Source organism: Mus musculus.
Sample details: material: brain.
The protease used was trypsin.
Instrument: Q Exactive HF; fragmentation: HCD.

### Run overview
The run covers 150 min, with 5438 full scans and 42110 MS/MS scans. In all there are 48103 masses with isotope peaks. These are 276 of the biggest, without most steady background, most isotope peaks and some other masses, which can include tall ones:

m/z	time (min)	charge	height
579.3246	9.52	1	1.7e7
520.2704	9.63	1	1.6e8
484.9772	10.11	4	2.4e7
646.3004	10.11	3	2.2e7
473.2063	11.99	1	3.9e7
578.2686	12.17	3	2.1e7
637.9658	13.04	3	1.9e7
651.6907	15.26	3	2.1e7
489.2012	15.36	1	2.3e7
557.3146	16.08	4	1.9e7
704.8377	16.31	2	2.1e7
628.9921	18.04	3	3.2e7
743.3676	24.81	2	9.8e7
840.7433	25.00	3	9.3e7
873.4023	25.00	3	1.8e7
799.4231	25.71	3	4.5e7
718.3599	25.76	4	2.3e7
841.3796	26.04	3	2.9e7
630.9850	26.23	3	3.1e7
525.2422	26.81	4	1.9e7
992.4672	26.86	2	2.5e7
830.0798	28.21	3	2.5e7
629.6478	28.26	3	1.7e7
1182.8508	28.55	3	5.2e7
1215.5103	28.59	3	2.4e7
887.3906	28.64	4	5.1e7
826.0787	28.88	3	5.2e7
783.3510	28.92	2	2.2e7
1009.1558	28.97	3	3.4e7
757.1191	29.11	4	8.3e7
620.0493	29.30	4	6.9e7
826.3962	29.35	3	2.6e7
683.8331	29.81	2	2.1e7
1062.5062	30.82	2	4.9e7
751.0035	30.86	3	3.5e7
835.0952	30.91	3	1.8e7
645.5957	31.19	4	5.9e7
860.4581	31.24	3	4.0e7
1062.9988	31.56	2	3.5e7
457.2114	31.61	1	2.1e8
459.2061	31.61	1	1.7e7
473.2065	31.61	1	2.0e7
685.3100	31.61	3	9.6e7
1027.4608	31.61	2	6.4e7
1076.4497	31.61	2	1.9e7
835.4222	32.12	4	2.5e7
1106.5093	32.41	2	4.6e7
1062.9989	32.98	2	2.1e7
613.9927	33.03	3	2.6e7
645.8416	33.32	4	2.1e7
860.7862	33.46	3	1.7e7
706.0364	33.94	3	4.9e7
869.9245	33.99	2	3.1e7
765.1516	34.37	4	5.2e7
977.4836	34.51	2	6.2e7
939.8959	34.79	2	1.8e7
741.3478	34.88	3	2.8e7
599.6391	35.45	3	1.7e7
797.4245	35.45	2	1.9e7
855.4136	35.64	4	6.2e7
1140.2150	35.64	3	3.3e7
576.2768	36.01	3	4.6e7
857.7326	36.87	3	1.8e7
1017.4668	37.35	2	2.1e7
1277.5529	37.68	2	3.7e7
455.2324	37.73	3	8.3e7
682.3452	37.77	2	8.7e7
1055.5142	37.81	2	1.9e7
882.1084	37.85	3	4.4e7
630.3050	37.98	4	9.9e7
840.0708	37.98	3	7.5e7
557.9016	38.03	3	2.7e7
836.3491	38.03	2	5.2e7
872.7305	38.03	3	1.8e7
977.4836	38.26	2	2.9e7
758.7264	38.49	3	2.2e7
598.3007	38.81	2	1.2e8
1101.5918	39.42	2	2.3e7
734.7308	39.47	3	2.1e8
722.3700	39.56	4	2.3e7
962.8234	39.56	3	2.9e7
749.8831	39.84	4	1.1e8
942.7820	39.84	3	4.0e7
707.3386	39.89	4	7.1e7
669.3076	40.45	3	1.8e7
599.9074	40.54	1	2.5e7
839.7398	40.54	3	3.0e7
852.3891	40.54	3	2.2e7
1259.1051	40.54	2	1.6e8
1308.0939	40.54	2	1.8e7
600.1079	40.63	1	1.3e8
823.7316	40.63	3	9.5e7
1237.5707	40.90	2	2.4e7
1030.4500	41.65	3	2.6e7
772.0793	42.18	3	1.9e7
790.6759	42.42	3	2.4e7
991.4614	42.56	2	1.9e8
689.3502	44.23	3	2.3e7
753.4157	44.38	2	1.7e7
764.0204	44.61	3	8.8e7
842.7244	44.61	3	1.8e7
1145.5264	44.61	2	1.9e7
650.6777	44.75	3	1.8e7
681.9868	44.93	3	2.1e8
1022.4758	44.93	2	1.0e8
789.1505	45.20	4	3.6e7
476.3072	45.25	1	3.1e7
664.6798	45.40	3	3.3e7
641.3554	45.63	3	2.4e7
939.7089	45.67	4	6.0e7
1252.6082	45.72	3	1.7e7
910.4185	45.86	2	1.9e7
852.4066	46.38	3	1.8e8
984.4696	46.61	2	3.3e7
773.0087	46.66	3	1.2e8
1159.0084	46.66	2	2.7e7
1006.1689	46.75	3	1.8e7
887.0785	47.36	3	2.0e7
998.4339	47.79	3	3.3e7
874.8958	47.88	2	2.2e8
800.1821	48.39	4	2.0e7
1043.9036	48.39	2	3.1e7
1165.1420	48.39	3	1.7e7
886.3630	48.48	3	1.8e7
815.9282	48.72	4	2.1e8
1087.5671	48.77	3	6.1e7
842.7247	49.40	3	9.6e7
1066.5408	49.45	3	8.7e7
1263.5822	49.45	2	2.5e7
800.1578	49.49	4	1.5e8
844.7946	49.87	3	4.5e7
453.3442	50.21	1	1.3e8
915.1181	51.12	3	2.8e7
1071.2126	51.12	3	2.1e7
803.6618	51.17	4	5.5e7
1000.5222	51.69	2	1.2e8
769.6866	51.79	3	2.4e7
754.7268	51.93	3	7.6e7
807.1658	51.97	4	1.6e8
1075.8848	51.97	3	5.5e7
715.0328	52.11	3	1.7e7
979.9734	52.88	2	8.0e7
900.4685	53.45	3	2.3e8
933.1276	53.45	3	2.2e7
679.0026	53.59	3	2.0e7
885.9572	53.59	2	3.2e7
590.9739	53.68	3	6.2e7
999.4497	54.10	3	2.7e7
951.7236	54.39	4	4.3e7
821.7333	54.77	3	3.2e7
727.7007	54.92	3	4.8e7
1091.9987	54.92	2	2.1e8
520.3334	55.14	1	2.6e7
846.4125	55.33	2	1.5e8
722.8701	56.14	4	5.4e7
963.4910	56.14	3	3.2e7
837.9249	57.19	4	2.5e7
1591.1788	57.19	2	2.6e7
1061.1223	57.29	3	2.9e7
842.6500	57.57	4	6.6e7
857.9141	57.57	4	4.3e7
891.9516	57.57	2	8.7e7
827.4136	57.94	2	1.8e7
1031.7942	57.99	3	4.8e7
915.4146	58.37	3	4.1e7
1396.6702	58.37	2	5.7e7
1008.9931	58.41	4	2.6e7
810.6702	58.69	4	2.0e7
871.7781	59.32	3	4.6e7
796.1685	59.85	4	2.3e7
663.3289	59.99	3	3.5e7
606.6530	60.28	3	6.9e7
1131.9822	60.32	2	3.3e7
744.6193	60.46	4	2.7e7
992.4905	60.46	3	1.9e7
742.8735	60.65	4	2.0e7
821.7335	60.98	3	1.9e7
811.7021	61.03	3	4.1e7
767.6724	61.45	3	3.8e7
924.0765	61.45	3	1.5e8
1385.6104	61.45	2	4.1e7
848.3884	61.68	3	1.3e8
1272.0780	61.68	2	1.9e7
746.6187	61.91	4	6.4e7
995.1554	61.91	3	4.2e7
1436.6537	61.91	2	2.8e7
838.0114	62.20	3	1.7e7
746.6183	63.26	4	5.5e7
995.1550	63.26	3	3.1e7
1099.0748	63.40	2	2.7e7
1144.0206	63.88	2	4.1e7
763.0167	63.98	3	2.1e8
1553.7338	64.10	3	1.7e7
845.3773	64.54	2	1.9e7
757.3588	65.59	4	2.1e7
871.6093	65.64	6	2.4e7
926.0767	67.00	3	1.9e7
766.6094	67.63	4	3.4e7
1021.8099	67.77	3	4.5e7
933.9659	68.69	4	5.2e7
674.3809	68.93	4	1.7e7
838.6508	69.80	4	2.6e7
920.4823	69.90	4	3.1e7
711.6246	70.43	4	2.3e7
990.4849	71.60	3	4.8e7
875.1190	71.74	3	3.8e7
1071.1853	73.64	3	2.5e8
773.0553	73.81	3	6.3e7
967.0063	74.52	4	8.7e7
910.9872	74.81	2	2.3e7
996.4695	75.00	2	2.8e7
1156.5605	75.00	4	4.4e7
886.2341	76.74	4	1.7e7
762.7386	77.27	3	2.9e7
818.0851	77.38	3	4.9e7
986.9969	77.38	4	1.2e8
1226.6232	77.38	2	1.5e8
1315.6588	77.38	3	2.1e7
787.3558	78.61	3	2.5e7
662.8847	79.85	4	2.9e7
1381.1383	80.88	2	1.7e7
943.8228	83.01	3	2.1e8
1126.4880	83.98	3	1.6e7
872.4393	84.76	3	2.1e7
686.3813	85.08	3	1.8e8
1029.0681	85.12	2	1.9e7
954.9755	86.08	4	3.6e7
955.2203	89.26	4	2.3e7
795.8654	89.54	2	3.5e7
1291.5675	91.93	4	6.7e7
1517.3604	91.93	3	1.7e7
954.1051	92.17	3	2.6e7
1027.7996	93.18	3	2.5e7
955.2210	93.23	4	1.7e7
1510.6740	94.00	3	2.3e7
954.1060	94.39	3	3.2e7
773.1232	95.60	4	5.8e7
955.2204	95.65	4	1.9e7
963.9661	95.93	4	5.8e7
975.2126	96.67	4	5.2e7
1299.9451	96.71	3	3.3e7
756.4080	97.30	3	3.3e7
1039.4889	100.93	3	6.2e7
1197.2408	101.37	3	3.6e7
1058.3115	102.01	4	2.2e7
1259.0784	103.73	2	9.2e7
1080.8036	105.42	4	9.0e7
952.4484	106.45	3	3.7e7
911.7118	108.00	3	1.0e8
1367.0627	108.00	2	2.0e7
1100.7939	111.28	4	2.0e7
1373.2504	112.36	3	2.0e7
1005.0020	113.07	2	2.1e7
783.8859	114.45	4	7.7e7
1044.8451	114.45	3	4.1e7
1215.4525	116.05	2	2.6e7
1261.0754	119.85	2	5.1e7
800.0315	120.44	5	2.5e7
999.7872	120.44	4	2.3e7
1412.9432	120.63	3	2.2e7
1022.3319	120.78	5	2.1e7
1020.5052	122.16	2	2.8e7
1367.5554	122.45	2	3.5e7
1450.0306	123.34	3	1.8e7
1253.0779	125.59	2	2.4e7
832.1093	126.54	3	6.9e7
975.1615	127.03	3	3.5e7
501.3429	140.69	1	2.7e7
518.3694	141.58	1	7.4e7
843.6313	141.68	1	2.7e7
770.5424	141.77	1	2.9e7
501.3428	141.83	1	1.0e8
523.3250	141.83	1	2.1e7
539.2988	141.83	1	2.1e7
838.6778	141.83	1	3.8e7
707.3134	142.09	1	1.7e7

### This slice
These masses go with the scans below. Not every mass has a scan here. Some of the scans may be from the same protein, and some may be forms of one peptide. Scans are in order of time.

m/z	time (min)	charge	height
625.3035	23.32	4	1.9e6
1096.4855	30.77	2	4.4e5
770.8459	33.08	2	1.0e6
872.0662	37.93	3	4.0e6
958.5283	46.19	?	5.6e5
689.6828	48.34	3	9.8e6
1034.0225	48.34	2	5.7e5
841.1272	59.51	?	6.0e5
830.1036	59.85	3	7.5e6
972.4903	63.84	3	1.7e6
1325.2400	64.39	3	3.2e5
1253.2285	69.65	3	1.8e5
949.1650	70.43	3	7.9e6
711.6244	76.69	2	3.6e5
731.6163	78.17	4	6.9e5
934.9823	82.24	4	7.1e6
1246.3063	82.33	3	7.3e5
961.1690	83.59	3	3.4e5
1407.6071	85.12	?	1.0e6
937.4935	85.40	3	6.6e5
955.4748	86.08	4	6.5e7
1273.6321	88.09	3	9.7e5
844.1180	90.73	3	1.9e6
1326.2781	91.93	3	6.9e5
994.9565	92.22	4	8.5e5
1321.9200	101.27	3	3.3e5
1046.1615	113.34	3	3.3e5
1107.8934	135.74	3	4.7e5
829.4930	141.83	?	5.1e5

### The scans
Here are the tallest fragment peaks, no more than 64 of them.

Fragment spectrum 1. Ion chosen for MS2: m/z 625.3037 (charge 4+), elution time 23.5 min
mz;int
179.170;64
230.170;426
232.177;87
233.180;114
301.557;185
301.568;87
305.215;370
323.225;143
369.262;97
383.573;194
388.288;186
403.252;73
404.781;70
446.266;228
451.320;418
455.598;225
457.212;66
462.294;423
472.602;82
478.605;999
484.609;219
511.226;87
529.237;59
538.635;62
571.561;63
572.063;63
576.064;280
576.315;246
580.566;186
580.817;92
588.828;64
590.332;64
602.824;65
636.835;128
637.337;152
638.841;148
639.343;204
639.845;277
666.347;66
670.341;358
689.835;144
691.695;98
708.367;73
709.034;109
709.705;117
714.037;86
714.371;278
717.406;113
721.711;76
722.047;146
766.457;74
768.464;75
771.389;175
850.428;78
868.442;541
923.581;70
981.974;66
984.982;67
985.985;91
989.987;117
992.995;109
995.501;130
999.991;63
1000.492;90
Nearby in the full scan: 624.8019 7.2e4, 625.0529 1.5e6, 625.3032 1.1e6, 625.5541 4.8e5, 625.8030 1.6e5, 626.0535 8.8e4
Best candidate: unknown

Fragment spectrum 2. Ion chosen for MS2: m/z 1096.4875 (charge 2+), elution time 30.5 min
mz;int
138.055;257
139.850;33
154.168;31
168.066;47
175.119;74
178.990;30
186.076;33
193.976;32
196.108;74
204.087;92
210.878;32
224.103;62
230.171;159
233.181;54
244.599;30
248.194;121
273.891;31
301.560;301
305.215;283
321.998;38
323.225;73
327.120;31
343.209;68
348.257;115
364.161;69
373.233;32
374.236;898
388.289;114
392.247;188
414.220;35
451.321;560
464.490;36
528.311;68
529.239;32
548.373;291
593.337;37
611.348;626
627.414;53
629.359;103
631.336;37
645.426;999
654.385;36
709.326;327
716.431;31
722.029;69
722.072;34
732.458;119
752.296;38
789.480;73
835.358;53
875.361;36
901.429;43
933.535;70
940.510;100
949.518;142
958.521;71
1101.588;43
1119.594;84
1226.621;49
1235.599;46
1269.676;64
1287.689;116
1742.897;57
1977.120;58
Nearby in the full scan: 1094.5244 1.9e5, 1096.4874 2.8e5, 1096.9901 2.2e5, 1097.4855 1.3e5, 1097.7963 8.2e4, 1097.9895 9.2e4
Best candidate: unassigned

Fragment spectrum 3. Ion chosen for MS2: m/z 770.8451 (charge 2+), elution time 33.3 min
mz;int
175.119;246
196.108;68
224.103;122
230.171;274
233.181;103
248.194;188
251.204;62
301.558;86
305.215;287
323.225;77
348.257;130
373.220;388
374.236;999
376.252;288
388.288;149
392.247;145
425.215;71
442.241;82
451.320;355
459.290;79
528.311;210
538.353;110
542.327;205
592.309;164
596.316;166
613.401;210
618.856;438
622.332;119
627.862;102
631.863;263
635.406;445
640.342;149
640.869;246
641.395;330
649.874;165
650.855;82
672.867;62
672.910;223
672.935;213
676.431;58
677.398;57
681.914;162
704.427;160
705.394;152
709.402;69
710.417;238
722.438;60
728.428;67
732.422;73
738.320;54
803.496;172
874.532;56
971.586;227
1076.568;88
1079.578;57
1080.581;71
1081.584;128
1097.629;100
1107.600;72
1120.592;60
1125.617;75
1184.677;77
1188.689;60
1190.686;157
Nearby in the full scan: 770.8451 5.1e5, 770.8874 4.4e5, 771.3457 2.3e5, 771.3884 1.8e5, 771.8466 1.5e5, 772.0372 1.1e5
Best candidate: (+304.21)-AM(+15.99)S(+79.97)IPTS(+79.97)PTR (confidence 98%)
Peaks accounted for:
y1: 175.119
tag ion: 305.215
a1: 348.257
y3: 373.220
b1: 376.252
y4-H3PO4: 442.241
b2-CH4SO: 459.290
b3-H3PO4: 592.309
y6-H3PO4: 640.342
b4-H3PO4: 705.394
y6: 738.320

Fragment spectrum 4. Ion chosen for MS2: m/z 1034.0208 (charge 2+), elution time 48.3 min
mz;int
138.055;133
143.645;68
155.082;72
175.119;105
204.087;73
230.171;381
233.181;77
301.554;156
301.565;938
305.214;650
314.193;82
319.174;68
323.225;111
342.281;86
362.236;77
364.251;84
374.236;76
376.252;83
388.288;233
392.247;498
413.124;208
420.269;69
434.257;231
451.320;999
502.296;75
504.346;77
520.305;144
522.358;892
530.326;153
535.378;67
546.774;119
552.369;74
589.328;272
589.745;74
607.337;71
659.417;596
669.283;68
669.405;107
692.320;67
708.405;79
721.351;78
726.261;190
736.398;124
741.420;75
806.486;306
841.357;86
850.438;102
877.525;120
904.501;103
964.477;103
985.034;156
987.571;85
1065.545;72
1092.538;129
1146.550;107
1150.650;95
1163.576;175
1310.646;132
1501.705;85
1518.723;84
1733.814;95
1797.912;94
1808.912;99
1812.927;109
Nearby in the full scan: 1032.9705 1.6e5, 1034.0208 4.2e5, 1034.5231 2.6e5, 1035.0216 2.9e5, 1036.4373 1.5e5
Best candidate: (+304.21)-SQS(+79.97)FNNQAFHAK(+304.21) (confidence 99%)
Peaks accounted for:
tag ion: 305.214
a1: 364.251
b1: 392.247
y1: 451.320
b2-H2O: 502.296
y2-H2O: 504.346
b2: 520.305
y2: 522.358
b3-H3PO4: 589.328
y3: 659.417
b4-H3PO4: 736.398
y4: 806.486
b5-H3PO4: 850.438
y5: 877.525
b6-H3PO4: 964.477
p-H3PO4 2+: 985.034
b7-H3PO4: 1092.538
b8-H3PO4: 1163.576
b9-H3PO4: 1310.646

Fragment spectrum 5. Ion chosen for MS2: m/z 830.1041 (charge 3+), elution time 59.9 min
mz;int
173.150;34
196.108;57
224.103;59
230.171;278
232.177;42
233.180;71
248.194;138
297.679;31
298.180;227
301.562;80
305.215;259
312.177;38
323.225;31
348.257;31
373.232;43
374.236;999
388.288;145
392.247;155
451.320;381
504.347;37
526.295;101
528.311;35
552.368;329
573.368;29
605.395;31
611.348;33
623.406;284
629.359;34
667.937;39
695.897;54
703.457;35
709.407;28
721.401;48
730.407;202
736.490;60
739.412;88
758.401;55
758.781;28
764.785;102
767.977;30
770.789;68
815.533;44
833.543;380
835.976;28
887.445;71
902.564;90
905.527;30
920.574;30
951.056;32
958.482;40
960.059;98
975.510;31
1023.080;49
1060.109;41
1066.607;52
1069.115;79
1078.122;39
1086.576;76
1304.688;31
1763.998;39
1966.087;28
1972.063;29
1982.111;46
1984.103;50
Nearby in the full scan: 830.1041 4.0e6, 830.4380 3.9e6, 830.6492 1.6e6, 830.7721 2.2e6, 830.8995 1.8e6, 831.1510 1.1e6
Best candidate: (+304.21)-S(+79.97)PGTEEAK(+304.21)S(+79.97)PLATK(+304.21) (confidence 95%)
Peaks accounted for:
tag ion: 305.215
y1: 451.320
b3-H3PO4: 528.311
y2: 552.368
y3-H2O: 605.395
y3: 623.406
b4-H3PO4: 629.359
y7-H3PO4 2+: 667.937
b8-H3PO4 2+: 695.897
y8-H3PO4 2+: 703.457
y4: 736.490
b5-H3PO4: 758.401
y9-H3PO4 2+: 767.977
y5-H2O: 815.533
y5: 833.543
b6-H3PO4: 887.445
y6-H3PO4: 902.564
b7-H3PO4: 958.482
y13-H3PO4 2+: 960.059

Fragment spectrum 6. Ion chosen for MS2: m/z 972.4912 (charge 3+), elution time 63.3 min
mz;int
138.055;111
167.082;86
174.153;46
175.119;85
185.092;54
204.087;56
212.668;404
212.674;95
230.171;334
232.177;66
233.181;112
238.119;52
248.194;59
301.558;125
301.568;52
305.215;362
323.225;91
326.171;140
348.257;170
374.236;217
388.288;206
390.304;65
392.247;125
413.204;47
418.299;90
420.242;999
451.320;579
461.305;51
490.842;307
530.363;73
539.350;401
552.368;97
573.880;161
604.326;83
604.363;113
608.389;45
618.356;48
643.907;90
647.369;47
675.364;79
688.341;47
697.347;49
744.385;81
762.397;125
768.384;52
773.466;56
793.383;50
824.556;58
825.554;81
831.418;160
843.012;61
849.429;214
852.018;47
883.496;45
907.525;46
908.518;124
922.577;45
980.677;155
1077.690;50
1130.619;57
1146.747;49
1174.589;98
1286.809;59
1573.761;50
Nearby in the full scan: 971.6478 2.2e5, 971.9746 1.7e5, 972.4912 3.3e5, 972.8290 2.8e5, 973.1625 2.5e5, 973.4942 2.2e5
Best candidate: (+304.21)-DPSASSPLDSTAAS(+79.97)PS(+79.97)PK(+304.21)K(+304.21) (confidence 85%) / (+304.21)-DPSASSPLDS(+79.97)TAASPS(+79.97)PK(+304.21)K(+304.21) (confidence 10%) / (+304.21)-DPSASSPLDST(+79.97)AASPS(+79.97)PK(+304.21)K(+304.21) (confidence 5%)
Positional isomers that this scan does not fully resolve.
Peaks accounted for (first sequence):
PS-H2O internal: 167.082
PS internal: 185.092
tag ion: 305.215
PLD internal: 326.171
a1: 392.247
SPLD internal: 413.204
b1: 420.242
y1: 451.320
y3 2+: 490.842
PK(+304.21) internal: 530.363
y5-H3PO4 2+: 573.880
b3: 604.326
a4: 647.369
b4: 675.364
b5-H2O: 744.385
b5: 762.397
b6-H2O: 831.418
b6: 849.429
y3: 980.677
y5-H3PO4: 1146.747
b9: 1174.589
b14-H3PO4: 1573.761

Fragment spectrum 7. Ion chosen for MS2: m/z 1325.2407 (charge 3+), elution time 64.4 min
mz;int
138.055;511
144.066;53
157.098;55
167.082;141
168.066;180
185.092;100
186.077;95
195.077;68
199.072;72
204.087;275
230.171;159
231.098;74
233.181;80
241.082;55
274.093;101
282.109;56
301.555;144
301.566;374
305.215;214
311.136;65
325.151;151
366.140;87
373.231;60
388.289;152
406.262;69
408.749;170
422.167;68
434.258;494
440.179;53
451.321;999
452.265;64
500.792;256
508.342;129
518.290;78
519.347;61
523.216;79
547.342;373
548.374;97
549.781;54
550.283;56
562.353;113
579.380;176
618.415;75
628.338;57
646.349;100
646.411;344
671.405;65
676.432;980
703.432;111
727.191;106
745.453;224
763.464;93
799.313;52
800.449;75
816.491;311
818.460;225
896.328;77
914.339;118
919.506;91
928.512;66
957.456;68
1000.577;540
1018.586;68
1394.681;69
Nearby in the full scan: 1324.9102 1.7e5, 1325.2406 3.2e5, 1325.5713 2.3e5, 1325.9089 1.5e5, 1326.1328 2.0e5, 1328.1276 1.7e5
Best candidate: (+304.21)-ELVGDTGS(+79.97)QEGDNEQPSGSETEEDPSAS(+79.97)PQK(+304.21) selected as M+1 (confidence 60%) / (+304.21)-ELVGDTGSQEGDNEQPSGSET(+79.97)EEDPSAS(+79.97)PQK(+304.21) selected as M+1 (confidence 10%) / (+304.21)-ELVGDTGSQEGDNEQPSGS(+79.97)ETEEDPSAS(+79.97)PQK(+304.21) selected as M+1 (confidence 5%) / (+304.21)-ELVGDTGSQEGDNEQPS(+79.97)GSETEEDPSAS(+79.97)PQK(+304.21) selected as M+1 (confidence 5%)
Positional isomers that this scan does not fully resolve.
Peaks accounted for (first sequence):
VG internal: 157.098
PS-H2O internal: 167.082
PS internal: 185.092
ET internal: 231.098
tag ion: 305.215
y4-H3PO4 2+: 373.231
a1: 406.262
y5-H3PO4 2+: 408.749
b1: 434.258
y1: 451.321
y6-H3PO4 2+: 452.265
y7-H3PO4 2+: 500.792
a2: 519.347
b2: 547.342
y7 2+: 549.781
y7 2+ isotope: 550.283
y2-NH3: 562.353
y2: 579.380
a3: 618.415
b3: 646.411
y3: 676.432
b4: 703.432
y4-H3PO4: 745.453
b5-H2O: 800.449
y5-H3PO4: 816.491
b5: 818.460
b6: 919.506
y7-H3PO4: 1000.577

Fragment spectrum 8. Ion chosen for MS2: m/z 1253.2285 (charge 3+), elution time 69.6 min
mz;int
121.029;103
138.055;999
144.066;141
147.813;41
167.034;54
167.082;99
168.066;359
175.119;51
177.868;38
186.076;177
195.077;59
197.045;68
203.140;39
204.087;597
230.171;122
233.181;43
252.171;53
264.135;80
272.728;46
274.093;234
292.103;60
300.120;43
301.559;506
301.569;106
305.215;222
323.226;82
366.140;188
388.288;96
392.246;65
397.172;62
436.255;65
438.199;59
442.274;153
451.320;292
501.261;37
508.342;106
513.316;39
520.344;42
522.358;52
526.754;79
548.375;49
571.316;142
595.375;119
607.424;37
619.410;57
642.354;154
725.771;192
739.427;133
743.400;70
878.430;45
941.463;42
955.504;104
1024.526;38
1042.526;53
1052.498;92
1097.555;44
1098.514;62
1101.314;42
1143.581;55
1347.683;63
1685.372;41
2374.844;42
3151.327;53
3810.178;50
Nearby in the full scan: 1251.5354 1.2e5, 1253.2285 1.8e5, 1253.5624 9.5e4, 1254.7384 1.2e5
Best candidate: (+304.21)-HEATS(+79.97)EEILS(+79.97)PPSDSGGPDGSVTSSEGSSGK(+304.21) selected as M+1 (confidence 70%)
Peaks accounted for:
PSD internal: 300.120
tag ion: 305.215
PPSD internal: 397.172
b1: 442.274
y1: 451.320
y2: 508.342
b2: 571.316
y3: 595.375
b3: 642.354
y5: 739.427
b4: 743.400
b6-H3PO4: 941.463
y7: 955.504
y8-H2O: 1024.526
y8: 1042.526
y21 2+: 1098.514
y9: 1143.581

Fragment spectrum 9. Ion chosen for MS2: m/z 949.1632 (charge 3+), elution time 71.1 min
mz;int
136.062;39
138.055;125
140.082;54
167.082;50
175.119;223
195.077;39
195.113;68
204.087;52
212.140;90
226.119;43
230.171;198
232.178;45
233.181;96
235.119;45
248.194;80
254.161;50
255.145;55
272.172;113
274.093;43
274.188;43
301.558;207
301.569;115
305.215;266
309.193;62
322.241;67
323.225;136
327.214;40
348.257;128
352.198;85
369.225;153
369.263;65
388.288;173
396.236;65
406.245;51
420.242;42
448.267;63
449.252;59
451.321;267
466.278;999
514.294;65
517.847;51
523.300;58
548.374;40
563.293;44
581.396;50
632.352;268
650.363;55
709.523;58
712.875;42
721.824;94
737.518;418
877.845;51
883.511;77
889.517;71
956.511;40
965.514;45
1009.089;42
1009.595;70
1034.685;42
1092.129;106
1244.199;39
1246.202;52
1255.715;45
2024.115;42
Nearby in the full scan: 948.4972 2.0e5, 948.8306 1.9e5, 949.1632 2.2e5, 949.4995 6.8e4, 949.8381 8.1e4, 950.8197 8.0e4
Best candidate: (+304.21)-K(+304.21)PLSVSPSTDGLRS(+79.97)PS(+79.97)PPPR selected as M+2 (confidence 20%) / (+304.21)-K(+304.21)PLSVS(+79.97)PSTDGLRS(+79.97)PSPPPR selected as M+2 (confidence 20%) / (+304.21)-K(+304.21)PLSVSPS(+79.97)TDGLRS(+79.97)PSPPPR selected as M+2 (confidence 10%) / (+304.21)-K(+304.21)PLSVS(+79.97)PSTDGLRSPS(+79.97)PPPR selected as M+2 (confidence 10%)
Positional isomers that this scan does not fully resolve.
Peaks accounted for (first sequence):
y1: 175.119
PP internal: 195.113
y2-H2O: 254.161
y2-NH3: 255.145
y2: 272.172
tag ion: 305.215
GLR internal: 327.214
y3-NH3: 352.198
y3: 369.225
b1 2+: 369.263
y4-H2O: 448.267
y4-NH3: 449.252
y4: 466.278
b4 2+: 517.847
y6-H3PO4: 632.352
a1: 709.523
b1: 737.518
b4: 1034.685

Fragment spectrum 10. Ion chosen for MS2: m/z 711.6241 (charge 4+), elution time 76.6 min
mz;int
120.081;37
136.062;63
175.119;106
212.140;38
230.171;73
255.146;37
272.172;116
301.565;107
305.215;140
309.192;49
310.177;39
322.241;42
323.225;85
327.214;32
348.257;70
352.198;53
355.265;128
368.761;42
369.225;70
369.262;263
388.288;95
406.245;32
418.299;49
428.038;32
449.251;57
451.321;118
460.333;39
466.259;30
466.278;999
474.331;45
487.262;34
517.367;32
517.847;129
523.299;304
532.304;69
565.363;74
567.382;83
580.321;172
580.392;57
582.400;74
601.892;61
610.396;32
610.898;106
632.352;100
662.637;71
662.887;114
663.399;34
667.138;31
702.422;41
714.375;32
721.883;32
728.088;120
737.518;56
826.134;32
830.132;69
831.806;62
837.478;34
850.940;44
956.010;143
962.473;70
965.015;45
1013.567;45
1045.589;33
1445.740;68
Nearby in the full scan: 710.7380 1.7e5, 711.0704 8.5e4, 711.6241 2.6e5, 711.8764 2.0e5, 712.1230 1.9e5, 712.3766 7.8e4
Best candidate: (+304.21)-K(+304.21)PLSVS(+79.97)PSTDGLRSPS(+79.97)PPPR (confidence 70%) / (+304.21)-K(+304.21)PLSVS(+79.97)PSTDGLRS(+79.97)PSPPPR (confidence 15%)
Positional isomers that this scan does not fully resolve.
Peaks accounted for (first sequence):
y1: 175.119
y2-NH3: 255.146
y2: 272.172
tag ion: 305.215
GLR internal: 327.214
y3-NH3: 352.198
y3: 369.225
b1 2+: 369.262
y4-NH3: 449.251
y4: 466.278
b3 2+: 474.331
b4 2+: 517.847
y10-H3PO4 2+: 523.299
b5 2+: 567.382
b6-H3PO4 2+: 601.892
y6-H3PO4: 632.352
b1: 737.518
y10-H3PO4: 1045.589
y14-H3PO4: 1445.740

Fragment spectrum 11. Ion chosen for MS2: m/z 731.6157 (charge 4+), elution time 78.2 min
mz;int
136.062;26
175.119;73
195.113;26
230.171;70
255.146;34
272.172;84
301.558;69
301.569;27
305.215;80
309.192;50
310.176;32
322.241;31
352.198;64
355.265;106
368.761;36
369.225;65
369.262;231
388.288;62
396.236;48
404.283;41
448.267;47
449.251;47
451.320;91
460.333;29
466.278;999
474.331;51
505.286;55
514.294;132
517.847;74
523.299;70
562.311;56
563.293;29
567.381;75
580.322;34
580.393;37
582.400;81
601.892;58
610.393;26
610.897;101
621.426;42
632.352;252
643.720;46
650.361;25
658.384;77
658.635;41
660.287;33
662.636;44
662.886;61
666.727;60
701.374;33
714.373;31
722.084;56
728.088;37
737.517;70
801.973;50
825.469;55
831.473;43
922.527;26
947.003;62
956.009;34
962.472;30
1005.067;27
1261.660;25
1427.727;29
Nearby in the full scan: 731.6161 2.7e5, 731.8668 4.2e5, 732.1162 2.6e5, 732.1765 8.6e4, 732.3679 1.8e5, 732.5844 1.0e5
Best candidate: (+304.21)-K(+304.21)PLSVS(+79.97)PS(+79.97)TDGLRSPS(+79.97)PPPR (confidence 25%) / (+304.21)-K(+304.21)PLSVS(+79.97)PSTDGLRS(+79.97)PS(+79.97)PPPR (confidence 20%) / (+304.21)-K(+304.21)PLSVS(+79.97)PS(+79.97)TDGLRS(+79.97)PSPPPR (confidence 20%) / (+304.21)-K(+304.21)PLSVS(+79.97)PST(+79.97)DGLRSPS(+79.97)PPPR (confidence 10%)
Positional isomers that this scan does not fully resolve.
Peaks accounted for (first sequence):
y1: 175.119
PP internal: 195.113
y2-NH3: 255.146
y2: 272.172
tag ion: 305.215
y3-NH3: 352.198
y3: 369.225
b1 2+: 369.262
y4-H2O: 448.267
y4-NH3: 449.251
y4: 466.278
b3 2+: 474.331
b4 2+: 517.847
y10-H3PO4 2+: 523.299
b5 2+: 567.381
b6-H3PO4 2+: 601.892
y6-H3PO4: 632.352
b1: 737.517
b13-H3PO4 2+: 1005.067
y12-H3PO4: 1261.660

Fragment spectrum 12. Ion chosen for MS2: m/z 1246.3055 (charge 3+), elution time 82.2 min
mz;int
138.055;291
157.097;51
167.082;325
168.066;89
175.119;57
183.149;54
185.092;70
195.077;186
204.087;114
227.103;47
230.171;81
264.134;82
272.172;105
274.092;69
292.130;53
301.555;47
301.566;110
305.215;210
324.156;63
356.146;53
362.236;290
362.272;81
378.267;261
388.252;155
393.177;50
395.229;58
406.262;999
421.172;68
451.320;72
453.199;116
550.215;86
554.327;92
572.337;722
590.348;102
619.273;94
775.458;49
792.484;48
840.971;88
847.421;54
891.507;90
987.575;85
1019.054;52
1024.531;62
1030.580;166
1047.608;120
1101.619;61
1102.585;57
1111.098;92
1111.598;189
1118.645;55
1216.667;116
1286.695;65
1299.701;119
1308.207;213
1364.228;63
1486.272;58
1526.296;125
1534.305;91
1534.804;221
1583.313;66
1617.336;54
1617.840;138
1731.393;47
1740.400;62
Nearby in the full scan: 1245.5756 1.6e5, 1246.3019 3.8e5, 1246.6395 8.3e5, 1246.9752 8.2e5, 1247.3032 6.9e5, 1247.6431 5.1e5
Best candidate: (+304.21)-TPS(+79.97)PPEEPSPLPSPTASPNHTLAPASPAPVRPR (confidence 90%)
Peaks accounted for:
PS-CO internal: 157.097
PS-H2O internal: 167.082
y1: 175.119
PS internal: 185.092
PE internal: 227.103
y2: 272.172
tag ion: 305.215
PPE internal: 324.156
PEE internal: 356.146
a1: 378.267
PSPL internal: 395.229
b1: 406.262
PPEE internal: 453.199
b3-H3PO4: 572.337
y7-NH3: 775.458
y7: 792.484
y16 2+: 840.971
y20 2+: 1019.054
b7-H3PO4: 1024.531
y10-NH3: 1030.580
y10: 1047.608
y11-NH3: 1101.619
y22-NH3 2+: 1102.585
y22 2+: 1111.098
y22 2+ isotope: 1111.598
y11: 1118.645
y26-NH3 2+: 1299.701
y26 2+: 1308.207
y27-NH3 2+: 1364.228
y30 2+: 1534.305
y30 2+ isotope: 1534.804
y32-H3PO4 2+: 1617.336
y32-H3PO4 2+ isotope: 1617.840

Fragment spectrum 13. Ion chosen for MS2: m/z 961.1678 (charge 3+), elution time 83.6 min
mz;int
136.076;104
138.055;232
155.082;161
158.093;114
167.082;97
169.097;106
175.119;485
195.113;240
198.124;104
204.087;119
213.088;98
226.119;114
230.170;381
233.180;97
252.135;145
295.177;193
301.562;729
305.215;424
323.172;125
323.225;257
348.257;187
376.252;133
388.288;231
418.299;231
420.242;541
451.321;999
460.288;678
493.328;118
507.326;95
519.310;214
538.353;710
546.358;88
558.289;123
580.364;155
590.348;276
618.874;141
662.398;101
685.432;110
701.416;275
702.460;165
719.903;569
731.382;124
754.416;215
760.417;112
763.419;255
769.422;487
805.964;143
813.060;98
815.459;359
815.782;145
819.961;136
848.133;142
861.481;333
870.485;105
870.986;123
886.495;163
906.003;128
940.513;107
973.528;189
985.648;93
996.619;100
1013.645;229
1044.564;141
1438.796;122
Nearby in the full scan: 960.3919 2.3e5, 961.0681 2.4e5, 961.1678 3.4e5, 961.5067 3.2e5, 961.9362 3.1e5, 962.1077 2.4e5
Best candidate: (+304.21)-LQRPLTPGS(+79.97)SDSLTASANYSK(+304.21) (confidence 90%) / (+304.21)-LQRPLTPGSS(+79.97)DSLTASANYSK(+304.21) (confidence 5%)
Positional isomers that this scan does not fully resolve.
Peaks accounted for (first sequence):
Imm-Y: 136.076
tag ion: 305.215
b1: 418.299
y1: 451.321
b6 2+: 507.326
y2: 538.353
b2: 546.358
b9-H3PO4 2+: 618.874
b3-NH3: 685.432
y3: 701.416
b3: 702.460
b11-H3PO4 2+: 719.903
b12-H3PO4 2+: 763.419
y4: 815.459
b13-H3PO4 2+: 819.961
b14-H3PO4 2+: 870.485
b14-H3PO4 2+ isotope: 870.986
y5: 886.495
b15-H3PO4 2+: 906.003
y6: 973.528
a6: 985.648
b6-NH3: 996.619
b6: 1013.645
y7: 1044.564
b11-H3PO4: 1438.796

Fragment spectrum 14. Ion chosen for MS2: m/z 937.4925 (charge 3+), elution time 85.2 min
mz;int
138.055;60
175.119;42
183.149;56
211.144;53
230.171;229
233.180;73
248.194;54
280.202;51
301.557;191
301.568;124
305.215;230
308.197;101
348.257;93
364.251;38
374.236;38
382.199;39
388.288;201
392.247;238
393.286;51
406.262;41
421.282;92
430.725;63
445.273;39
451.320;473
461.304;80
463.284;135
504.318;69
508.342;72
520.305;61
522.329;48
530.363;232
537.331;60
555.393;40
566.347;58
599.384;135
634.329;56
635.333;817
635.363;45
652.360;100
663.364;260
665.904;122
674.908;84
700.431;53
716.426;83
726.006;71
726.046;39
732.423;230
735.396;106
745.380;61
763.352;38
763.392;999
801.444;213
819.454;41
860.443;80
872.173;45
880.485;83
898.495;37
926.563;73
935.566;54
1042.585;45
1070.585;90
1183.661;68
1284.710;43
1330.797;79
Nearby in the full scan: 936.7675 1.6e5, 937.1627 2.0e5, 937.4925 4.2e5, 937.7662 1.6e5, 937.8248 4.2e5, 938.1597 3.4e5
Best candidate: (+304.21)-SAGDQPPLLT(+79.97)PK(+304.21)SPS(+79.97)DK(+304.21) (confidence 85%) / (+304.21)-SAGDQPPLLT(+79.97)PK(+304.21)S(+79.97)PSDK(+304.21) (confidence 5%)
Positional isomers that this scan does not fully resolve.
Peaks accounted for (first sequence):
PL-CO internal: 183.149
PL internal: 211.144
tag ion: 305.215
PPL internal: 308.197
a1: 364.251
b1: 392.247
PPLL internal: 421.282
b2-H2O: 445.273
y1: 451.320
b2: 463.284
b3: 520.305
PK(+304.21) internal: 530.363
y2: 566.347
b4: 635.333
y3-H3PO4: 635.363
y7-H3PO4 2+: 674.908
y4-H3PO4: 732.423
a5: 735.396
b5-H2O: 745.380
b5: 763.392
y5-H3PO4: 819.454
b6: 860.443
a8: 1042.585
b8: 1070.585
b9: 1183.661

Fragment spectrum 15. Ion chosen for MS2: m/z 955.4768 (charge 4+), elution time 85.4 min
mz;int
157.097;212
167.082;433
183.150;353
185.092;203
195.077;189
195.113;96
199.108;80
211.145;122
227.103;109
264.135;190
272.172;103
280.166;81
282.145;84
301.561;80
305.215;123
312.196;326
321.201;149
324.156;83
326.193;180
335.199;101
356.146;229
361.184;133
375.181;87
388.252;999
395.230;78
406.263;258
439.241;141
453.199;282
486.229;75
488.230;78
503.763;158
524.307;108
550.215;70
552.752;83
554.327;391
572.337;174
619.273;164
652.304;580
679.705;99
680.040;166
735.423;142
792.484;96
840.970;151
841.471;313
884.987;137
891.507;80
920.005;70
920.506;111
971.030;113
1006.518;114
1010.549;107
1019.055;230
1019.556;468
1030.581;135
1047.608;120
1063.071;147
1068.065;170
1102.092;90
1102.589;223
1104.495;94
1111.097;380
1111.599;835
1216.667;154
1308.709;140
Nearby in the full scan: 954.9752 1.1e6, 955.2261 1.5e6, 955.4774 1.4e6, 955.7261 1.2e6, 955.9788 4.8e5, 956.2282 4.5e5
Best candidate: (+304.21)-T(+79.97)PS(+79.97)PPEEPSPLPSPTASPNHTLAPASPAPVRPR selected as M+2 (confidence 85%)
Peaks accounted for:
PSP-H2O internal: 264.135
y2: 272.172
PSP internal: 282.145
tag ion: 305.215
PPE internal: 324.156
PEE internal: 356.146
PSPL internal: 395.230
PPEE internal: 453.199
b1: 486.229
y10 2+: 524.307
b3-H3PO4: 652.304
y20 3+: 679.705
y20 3+ isotope: 680.040
y14 2+: 735.423
y7: 792.484
y16 2+: 840.970
y16 2+ isotope: 841.471
y18 2+: 920.005
y18 2+ isotope: 920.506
y20-NH3 2+: 1010.549
y20 2+: 1019.055
y20 2+ isotope: 1019.556
y10-NH3: 1030.581
y10: 1047.608
y22-H2O 2+: 1102.092
y22-NH3 2+: 1102.589
b7-H3PO4: 1104.495
y22 2+: 1111.097
y22 2+ isotope: 1111.599

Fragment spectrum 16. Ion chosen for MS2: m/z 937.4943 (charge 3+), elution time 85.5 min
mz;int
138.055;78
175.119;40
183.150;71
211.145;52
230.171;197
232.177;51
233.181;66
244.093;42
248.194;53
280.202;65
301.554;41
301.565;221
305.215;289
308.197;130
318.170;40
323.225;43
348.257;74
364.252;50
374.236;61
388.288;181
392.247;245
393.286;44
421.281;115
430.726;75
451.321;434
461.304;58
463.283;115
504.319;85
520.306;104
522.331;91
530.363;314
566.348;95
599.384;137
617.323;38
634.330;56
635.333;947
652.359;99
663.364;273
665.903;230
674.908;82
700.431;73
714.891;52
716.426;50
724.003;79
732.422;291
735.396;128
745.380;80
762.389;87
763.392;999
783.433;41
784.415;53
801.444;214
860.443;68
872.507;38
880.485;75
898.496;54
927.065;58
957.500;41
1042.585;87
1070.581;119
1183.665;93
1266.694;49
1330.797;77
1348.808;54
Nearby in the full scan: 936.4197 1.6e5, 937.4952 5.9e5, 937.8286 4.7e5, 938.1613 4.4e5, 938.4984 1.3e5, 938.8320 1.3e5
Same precursor as scan 14 and at about the same time. The peaks in common include scan 14's b3, b4, b5, b6, b8, b9, y1 and y2.
Best candidate: (+304.21)-SAGDQPPLLT(+79.97)PK(+304.21)SPS(+79.97)DK(+304.21) (confidence 60%) / (+304.21)-SAGDQPPLLT(+79.97)PK(+304.21)S(+79.97)PSDK(+304.21) (confidence 30%) / (+304.21)-SAGDQPPLLTPK(+304.21)S(+79.97)PS(+79.97)DK(+304.21) (confidence 10%)
Positional isomers that this scan does not fully resolve.
Peaks accounted for (first sequence):
PL-CO internal: 183.150
PL internal: 211.145
DQ internal: 244.093
tag ion: 305.215
PPL internal: 308.197
a1: 364.252
b1: 392.247
PPLL internal: 421.281
y1: 451.321
b2: 463.283
b3: 520.306
PK(+304.21) internal: 530.363
y2: 566.348
b4-H2O: 617.323
b4: 635.333
y7-H3PO4 2+: 674.908
y7-H2O 2+: 714.891
y4-H3PO4: 732.422
a5: 735.396
b5-H2O: 745.380
b5: 763.392
b6: 860.443
b7: 957.500
a8: 1042.585
b8: 1070.581
b9: 1183.665
b10-H3PO4: 1266.694
y7-H3PO4: 1348.808

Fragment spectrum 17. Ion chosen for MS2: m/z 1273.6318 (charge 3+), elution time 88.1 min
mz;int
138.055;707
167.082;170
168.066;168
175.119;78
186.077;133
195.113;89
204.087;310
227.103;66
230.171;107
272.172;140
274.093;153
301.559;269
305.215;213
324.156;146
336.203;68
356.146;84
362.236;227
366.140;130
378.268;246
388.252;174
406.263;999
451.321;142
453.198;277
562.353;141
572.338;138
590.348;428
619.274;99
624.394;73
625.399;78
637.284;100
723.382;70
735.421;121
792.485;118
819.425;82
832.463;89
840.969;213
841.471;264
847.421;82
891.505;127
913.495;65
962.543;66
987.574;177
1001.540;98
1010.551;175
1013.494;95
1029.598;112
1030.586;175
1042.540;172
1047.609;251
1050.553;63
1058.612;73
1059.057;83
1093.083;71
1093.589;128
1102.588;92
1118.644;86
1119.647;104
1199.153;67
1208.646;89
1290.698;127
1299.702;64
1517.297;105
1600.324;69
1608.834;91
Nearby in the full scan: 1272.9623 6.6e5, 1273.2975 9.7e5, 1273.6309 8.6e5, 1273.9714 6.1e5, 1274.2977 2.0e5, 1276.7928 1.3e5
Best candidate: (+304.21)-TPSPPEEPS(+79.97)PLPSPTAS(+79.97)PNHTLAPASPAPVRPR selected as M+2 (confidence 35%) / (+304.21)-TPSPPEEPS(+79.97)PLPS(+79.97)PTASPNHTLAPASPAPVRPR selected as M+2 (confidence 30%) / (+304.21)-TPSPPEEPSPLPS(+79.97)PTAS(+79.97)PNHTLAPASPAPVRPR selected as M+2 (confidence 15%) / (+304.21)-TPSPPEEPS(+79.97)PLPSPT(+79.97)ASPNHTLAPASPAPVRPR selected as M+2 (confidence 5%)
Positional isomers that this scan does not fully resolve.
Peaks accounted for (first sequence):
y1: 175.119
y2: 272.172
tag ion: 305.215
PPE internal: 324.156
PEE internal: 356.146
a1: 378.268
b1: 406.263
PPEE internal: 453.198
a3: 562.353
b3-H2O: 572.338
b3: 590.348
y5: 624.394
y5 isotope: 625.399
PSPPEE internal: 637.284
y14 2+: 735.421
y7: 792.485
y16-NH3 2+: 832.463
y16 2+: 840.969
y16 2+ isotope: 841.471
b6: 913.495
y10-H2O: 1029.598
y10-NH3: 1030.586
b7: 1042.540
y10: 1047.609
y11: 1118.644
y11 isotope: 1119.647

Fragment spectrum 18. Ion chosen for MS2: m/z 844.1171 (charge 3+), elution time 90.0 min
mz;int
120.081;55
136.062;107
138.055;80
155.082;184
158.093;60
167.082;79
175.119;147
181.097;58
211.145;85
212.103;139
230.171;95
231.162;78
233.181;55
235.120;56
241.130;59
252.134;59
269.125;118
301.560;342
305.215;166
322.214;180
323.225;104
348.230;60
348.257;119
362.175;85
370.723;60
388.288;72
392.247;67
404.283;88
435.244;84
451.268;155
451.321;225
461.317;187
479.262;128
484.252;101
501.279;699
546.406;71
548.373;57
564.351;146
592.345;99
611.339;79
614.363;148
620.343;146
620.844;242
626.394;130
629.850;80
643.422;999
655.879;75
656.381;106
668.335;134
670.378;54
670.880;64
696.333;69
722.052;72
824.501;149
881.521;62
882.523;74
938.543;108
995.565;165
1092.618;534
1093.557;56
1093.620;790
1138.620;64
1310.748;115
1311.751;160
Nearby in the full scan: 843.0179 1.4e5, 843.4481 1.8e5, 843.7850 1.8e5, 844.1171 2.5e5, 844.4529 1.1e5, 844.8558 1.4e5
Best candidate: (+304.21)-RLS(+79.97)PPGGSGSGVPGGGPLLPTAGR selected as M+2 (confidence 90%)
Peaks accounted for:
PG internal: 155.082
y1-NH3: 158.093
y1: 175.119
PL internal: 211.145
PGG internal: 212.103
b1 2+: 231.162
PPG internal: 252.134
PGGG internal: 269.125
tag ion: 305.215
b3-H3PO4 2+: 322.214
b1: 461.317
PGGGPL internal: 479.262
y5-NH3: 484.252
y5: 501.279
a2: 546.406
y6: 614.363
b11-H3PO4 2+: 620.343
b11-H3PO4 2+ isotope: 620.844
b3-H3PO4: 643.422
y8: 824.501
y9: 881.521
y9 isotope: 882.523
y10: 938.543
y11: 995.565
y12: 1092.618
y12 isotope: 1093.620

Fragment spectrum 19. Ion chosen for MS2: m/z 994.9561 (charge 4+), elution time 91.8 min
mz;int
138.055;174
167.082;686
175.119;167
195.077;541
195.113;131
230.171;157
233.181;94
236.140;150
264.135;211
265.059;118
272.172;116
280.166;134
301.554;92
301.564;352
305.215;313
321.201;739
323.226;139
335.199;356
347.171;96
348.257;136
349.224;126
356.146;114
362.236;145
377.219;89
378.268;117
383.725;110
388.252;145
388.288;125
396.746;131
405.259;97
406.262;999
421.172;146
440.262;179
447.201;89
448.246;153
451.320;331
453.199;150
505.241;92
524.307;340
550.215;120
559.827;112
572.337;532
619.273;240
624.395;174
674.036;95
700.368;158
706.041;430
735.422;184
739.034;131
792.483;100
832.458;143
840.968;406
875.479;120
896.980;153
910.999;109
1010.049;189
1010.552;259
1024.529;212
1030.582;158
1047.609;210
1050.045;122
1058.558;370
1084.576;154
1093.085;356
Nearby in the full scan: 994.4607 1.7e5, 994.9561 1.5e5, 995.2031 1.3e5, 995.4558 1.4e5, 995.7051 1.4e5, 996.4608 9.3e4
Against scan 12, the neutral mass is about 239.90 Da heavier. Shared peaks include scan 12's b1, y1, y2, y7, y10 and y16 2+.
Best candidate: (+304.21)-TPS(+79.97)PPEEPS(+79.97)PLPS(+79.97)PTAS(+79.97)PNHTLAPASPAPVRPR (confidence 80%)
Peaks accounted for:
y1: 175.119
y2: 272.172
tag ion: 305.215
PEE internal: 356.146
a1: 378.268
y7 2+: 396.746
b1: 406.262
y8 2+: 440.262
PPEE internal: 453.199
y10 2+: 524.307
y11 2+: 559.827
b3-H3PO4: 572.337
y5: 624.395
y14 2+: 735.422
y7: 792.483
y16-NH3 2+: 832.458
y16 2+: 840.968
y17-H3PO4 2+: 875.479
y18-H3PO4 2+: 910.999
y20-H3PO4 2+: 1010.049
y20-H3PO4 2+ isotope: 1010.552
b7-H3PO4: 1024.529
y10-NH3: 1030.582
y10: 1047.609

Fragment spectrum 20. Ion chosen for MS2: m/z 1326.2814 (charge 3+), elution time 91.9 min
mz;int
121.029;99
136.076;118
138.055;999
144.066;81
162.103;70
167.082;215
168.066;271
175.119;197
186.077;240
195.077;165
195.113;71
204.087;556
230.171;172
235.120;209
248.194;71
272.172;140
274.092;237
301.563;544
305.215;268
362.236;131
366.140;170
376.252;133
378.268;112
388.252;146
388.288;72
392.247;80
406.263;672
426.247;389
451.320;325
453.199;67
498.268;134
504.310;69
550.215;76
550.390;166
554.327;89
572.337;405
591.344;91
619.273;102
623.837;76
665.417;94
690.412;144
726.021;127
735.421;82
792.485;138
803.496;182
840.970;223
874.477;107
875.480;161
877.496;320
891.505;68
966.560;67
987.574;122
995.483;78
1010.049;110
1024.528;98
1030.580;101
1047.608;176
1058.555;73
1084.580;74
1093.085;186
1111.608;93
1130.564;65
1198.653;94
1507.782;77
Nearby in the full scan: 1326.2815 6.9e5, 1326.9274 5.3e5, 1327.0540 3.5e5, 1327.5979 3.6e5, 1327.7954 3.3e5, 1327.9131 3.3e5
Compared with scan 12, this peptide measures about 239.93 Da heavier. Recurring here: that scan's b1, y1, y2, y7, y10 and y16 2+.
Best candidate: (+304.21)-TPS(+79.97)PPEEPS(+79.97)PLPS(+79.97)PTAS(+79.97)PNHTLAPASPAPVRPR (confidence 85%)
Peaks accounted for:
y1: 175.119
y2: 272.172
tag ion: 305.215
a1: 378.268
b1: 406.263
PPEE internal: 453.199
b3-H3PO4: 572.337
y14 2+: 735.421
y7: 792.485
y16 2+: 840.970
y17-H3PO4 2+: 875.480
y20-H3PO4 2+: 1010.049
b7-H3PO4: 1024.528
y10-NH3: 1030.580
y10: 1047.608

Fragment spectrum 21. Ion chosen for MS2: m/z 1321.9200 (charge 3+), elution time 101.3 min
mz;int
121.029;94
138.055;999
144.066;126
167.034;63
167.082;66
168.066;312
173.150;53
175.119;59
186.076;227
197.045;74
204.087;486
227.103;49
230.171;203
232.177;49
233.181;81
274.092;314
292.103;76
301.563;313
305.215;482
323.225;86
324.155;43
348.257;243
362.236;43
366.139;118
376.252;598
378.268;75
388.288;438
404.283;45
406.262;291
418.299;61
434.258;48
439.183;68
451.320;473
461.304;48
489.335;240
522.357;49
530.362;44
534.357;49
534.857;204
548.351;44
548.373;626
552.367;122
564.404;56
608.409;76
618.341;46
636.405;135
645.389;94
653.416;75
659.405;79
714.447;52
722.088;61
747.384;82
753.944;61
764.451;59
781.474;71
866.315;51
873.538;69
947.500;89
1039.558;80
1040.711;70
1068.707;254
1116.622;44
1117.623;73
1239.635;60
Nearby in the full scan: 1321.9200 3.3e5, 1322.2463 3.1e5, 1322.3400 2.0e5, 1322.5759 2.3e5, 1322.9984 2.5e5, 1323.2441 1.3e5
Best candidate: (+304.21)-ALFK(+304.21)PPEDS(+79.97)QDDES(+79.97)DS(+79.97)DAEEEQTTK(+304.21) (confidence 75%)
Peaks accounted for:
tag ion: 305.215
PPE internal: 324.155
a1: 348.257
b1: 376.252
PPED internal: 439.183
y1: 451.320
b2: 489.335
y2-H2O: 534.357
b4 2+: 534.857
y2: 552.367
a3: 608.409
b3: 636.405
y3: 653.416
b8 2+: 753.944
y4-NH3: 764.451
y4: 781.474
y6: 1039.558
a4: 1040.711
b4: 1068.707
y8: 1239.635

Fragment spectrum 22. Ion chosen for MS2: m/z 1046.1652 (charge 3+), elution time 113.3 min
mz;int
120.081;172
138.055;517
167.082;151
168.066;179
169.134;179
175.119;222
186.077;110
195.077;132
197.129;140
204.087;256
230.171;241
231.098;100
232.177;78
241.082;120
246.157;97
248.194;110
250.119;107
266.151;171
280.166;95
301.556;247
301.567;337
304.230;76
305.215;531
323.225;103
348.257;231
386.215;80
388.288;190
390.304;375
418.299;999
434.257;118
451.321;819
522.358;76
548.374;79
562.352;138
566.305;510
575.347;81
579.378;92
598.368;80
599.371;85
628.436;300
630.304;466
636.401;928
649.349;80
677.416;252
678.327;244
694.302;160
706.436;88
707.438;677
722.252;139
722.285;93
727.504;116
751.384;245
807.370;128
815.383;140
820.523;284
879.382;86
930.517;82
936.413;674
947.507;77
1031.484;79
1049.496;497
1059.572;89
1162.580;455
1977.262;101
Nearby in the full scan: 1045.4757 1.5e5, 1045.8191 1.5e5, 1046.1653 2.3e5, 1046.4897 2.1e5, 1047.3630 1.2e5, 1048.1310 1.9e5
Best candidate: (+304.21)-EEDEELLGNNDSDET(+79.97)ELLAGQK(+304.21) (confidence 60%) / (+304.21)-EEDEELLGNNDS(+79.97)DETELLAGQK(+304.21) (confidence 35%)
Positional isomers that this scan does not fully resolve.
Peaks accounted for (first sequence):
tag ion: 305.215
b1: 434.257
y1: 451.321
y2-NH3: 562.352
y2: 579.378
y3: 636.401
b3: 678.327
y4: 707.438
b4: 807.370
y5: 820.523
b5: 936.413
b6-H2O: 1031.484
b6: 1049.496
b7: 1162.580

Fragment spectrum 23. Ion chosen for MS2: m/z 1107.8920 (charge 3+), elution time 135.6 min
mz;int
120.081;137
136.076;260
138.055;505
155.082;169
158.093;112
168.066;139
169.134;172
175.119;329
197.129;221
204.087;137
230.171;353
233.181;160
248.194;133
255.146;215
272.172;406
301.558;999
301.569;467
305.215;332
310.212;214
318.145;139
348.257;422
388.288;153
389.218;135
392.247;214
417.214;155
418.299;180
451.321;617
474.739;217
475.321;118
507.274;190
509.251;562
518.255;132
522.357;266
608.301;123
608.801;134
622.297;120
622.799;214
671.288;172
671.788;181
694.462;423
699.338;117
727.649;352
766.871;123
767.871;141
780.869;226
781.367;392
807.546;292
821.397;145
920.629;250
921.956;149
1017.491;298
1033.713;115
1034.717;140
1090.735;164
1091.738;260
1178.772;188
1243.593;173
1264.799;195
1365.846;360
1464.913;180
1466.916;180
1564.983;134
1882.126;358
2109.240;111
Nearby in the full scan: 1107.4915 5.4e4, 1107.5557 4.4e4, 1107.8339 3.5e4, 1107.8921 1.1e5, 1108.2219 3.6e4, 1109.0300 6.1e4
Best candidate: (+304.21)-SDS(+79.97)RSES(+79.97)PEPGYVVTSSGLLLPVLLPR selected as M+2 (confidence 45%) / (+304.21)-SDSRS(+79.97)ES(+79.97)PEPGYVVTSSGLLLPVLLPR selected as M+2 (confidence 35%) / (+304.21)-SDSRS(+79.97)ESPEPGY(+79.97)VVTSSGLLLPVLLPR selected as M+2 (confidence 5%)
Positional isomers that this scan does not fully resolve.
Peaks accounted for (first sequence):
Imm-Y: 136.076
y1-NH3: 158.093
y1: 175.119
y2-NH3: 255.146
y2: 272.172
tag ion: 305.215
LPV internal: 310.212
PGY internal: 318.145
b1: 392.247
PGYV internal: 417.214
b6-H3PO4 2+: 474.739
b2: 507.274
b9-H3PO4 2+: 671.288
b9-H3PO4 2+ isotope: 671.788
y6: 694.462
y7: 807.546
y8: 920.629
y9: 1033.713
y9 isotope: 1034.717
y10: 1090.735
y10 isotope: 1091.738
y12: 1264.799
y13: 1365.846
y14: 1464.913

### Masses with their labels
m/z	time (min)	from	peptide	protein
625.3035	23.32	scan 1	unlabelled	-
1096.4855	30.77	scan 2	unlabelled	-
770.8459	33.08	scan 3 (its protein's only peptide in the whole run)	(+304.21)-AM(+15.99)S(+79.97)IPTS(+79.97)PTR	Crhr1 (or a close relative) (rests on one peptide)
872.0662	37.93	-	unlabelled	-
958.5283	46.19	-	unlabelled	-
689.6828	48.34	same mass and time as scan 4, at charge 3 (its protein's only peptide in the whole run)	(+304.21)-SQS(+79.97)FNNQAFHAK(+304.21)	Ppp4r4 (rests on one peptide)
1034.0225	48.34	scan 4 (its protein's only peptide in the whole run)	(+304.21)-SQS(+79.97)FNNQAFHAK(+304.21)	Ppp4r4 (rests on one peptide)
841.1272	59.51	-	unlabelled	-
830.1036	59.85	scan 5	(+304.21)-S(+79.97)PGTEEAK(+304.21)S(+79.97)PLATK(+304.21)	Mical3
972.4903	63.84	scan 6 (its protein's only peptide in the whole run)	(+304.21)-DPSASSPLDSTAAS(+79.97)PS(+79.97)PK(+304.21)K(+304.21) (site uncertain)	Cacna1g (rests on one peptide)
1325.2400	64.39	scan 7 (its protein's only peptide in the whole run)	(+304.21)-ELVGDTGS(+79.97)QEGDNEQPSGSETEEDPSAS(+79.97)PQK(+304.21) selected as M+1 (uncertain)	Smim13, if the peptide is right (rests on one peptide)
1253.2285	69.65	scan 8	(+304.21)-HEATS(+79.97)EEILS(+79.97)PPSDSGGPDGSVTSSEGSSGK(+304.21) selected as M+1 (uncertain)	Mical3, if the peptide is right
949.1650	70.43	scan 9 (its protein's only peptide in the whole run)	(+304.21)-K(+304.21)PLSVSPSTDGLRS(+79.97)PS(+79.97)PPPR selected as M+2 (only a guess)	Sorbs2 (or a close relative), if the peptide is right (rests on one peptide)
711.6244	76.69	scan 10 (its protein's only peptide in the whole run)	(+304.21)-K(+304.21)PLSVS(+79.97)PSTDGLRSPS(+79.97)PPPR (site uncertain)	Sorbs2 (or a close relative) (rests on one peptide)
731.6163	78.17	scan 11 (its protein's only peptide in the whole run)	(+304.21)-K(+304.21)PLSVS(+79.97)PS(+79.97)TDGLRSPS(+79.97)PPPR (only a guess)	Sorbs2 (or a close relative), if the peptide is right (rests on one peptide)
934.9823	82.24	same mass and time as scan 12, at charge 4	(+304.21)-TPS(+79.97)PPEEPSPLPSPTASPNHTLAPASPAPVRPR	Amph
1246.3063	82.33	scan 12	(+304.21)-TPS(+79.97)PPEEPSPLPSPTASPNHTLAPASPAPVRPR	Amph
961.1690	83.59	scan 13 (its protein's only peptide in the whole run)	(+304.21)-LQRPLTPGS(+79.97)SDSLTASANYSK(+304.21) (site uncertain)	Trio (rests on one peptide)
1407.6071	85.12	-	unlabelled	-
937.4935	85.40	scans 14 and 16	(+304.21)-SAGDQPPLLT(+79.97)PK(+304.21)SPS(+79.97)DK(+304.21) (site uncertain)	Mical3
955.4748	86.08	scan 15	(+304.21)-T(+79.97)PS(+79.97)PPEEPSPLPSPTASPNHTLAPASPAPVRPR selected as M+2	Amph
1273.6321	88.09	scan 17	(+304.21)-TPSPPEEPS(+79.97)PLPSPTAS(+79.97)PNHTLAPASPAPVRPR selected as M+2 (site uncertain)	Amph
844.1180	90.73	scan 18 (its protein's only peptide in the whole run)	(+304.21)-RLS(+79.97)PPGGSGSGVPGGGPLLPTAGR selected as M+2	Nlgn2 (rests on one peptide)
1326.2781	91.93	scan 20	(+304.21)-TPS(+79.97)PPEEPS(+79.97)PLPS(+79.97)PTAS(+79.97)PNHTLAPASPAPVRPR	Amph
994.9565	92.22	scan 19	(+304.21)-TPS(+79.97)PPEEPS(+79.97)PLPS(+79.97)PTAS(+79.97)PNHTLAPASPAPVRPR (uncertain)	Amph, if the peptide is right
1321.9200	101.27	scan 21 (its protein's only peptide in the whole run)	(+304.21)-ALFK(+304.21)PPEDS(+79.97)QDDES(+79.97)DS(+79.97)DAEEEQTTK(+304.21) (uncertain)	Thoc5, if the peptide is right (rests on one peptide)
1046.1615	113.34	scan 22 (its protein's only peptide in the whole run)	(+304.21)-EEDEELLGNNDSDET(+79.97)ELLAGQK(+304.21) (site uncertain)	Yipf1 (rests on one peptide)
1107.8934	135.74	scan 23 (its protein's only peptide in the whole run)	(+304.21)-SDS(+79.97)RSES(+79.97)PEPGYVVTSSGLLLPVLLPR selected as M+2 (site uncertain)	Als2 (rests on one peptide)
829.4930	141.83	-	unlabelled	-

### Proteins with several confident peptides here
- Scans 5, 14 and 16: 2 peptides of [F-actin]-monooxygenase MICAL3 (Mical3, Q8CJ19). These scans cover residues 1171-1184 and 1392-1408 of its 1993 residues. Scan 8 may belong here too.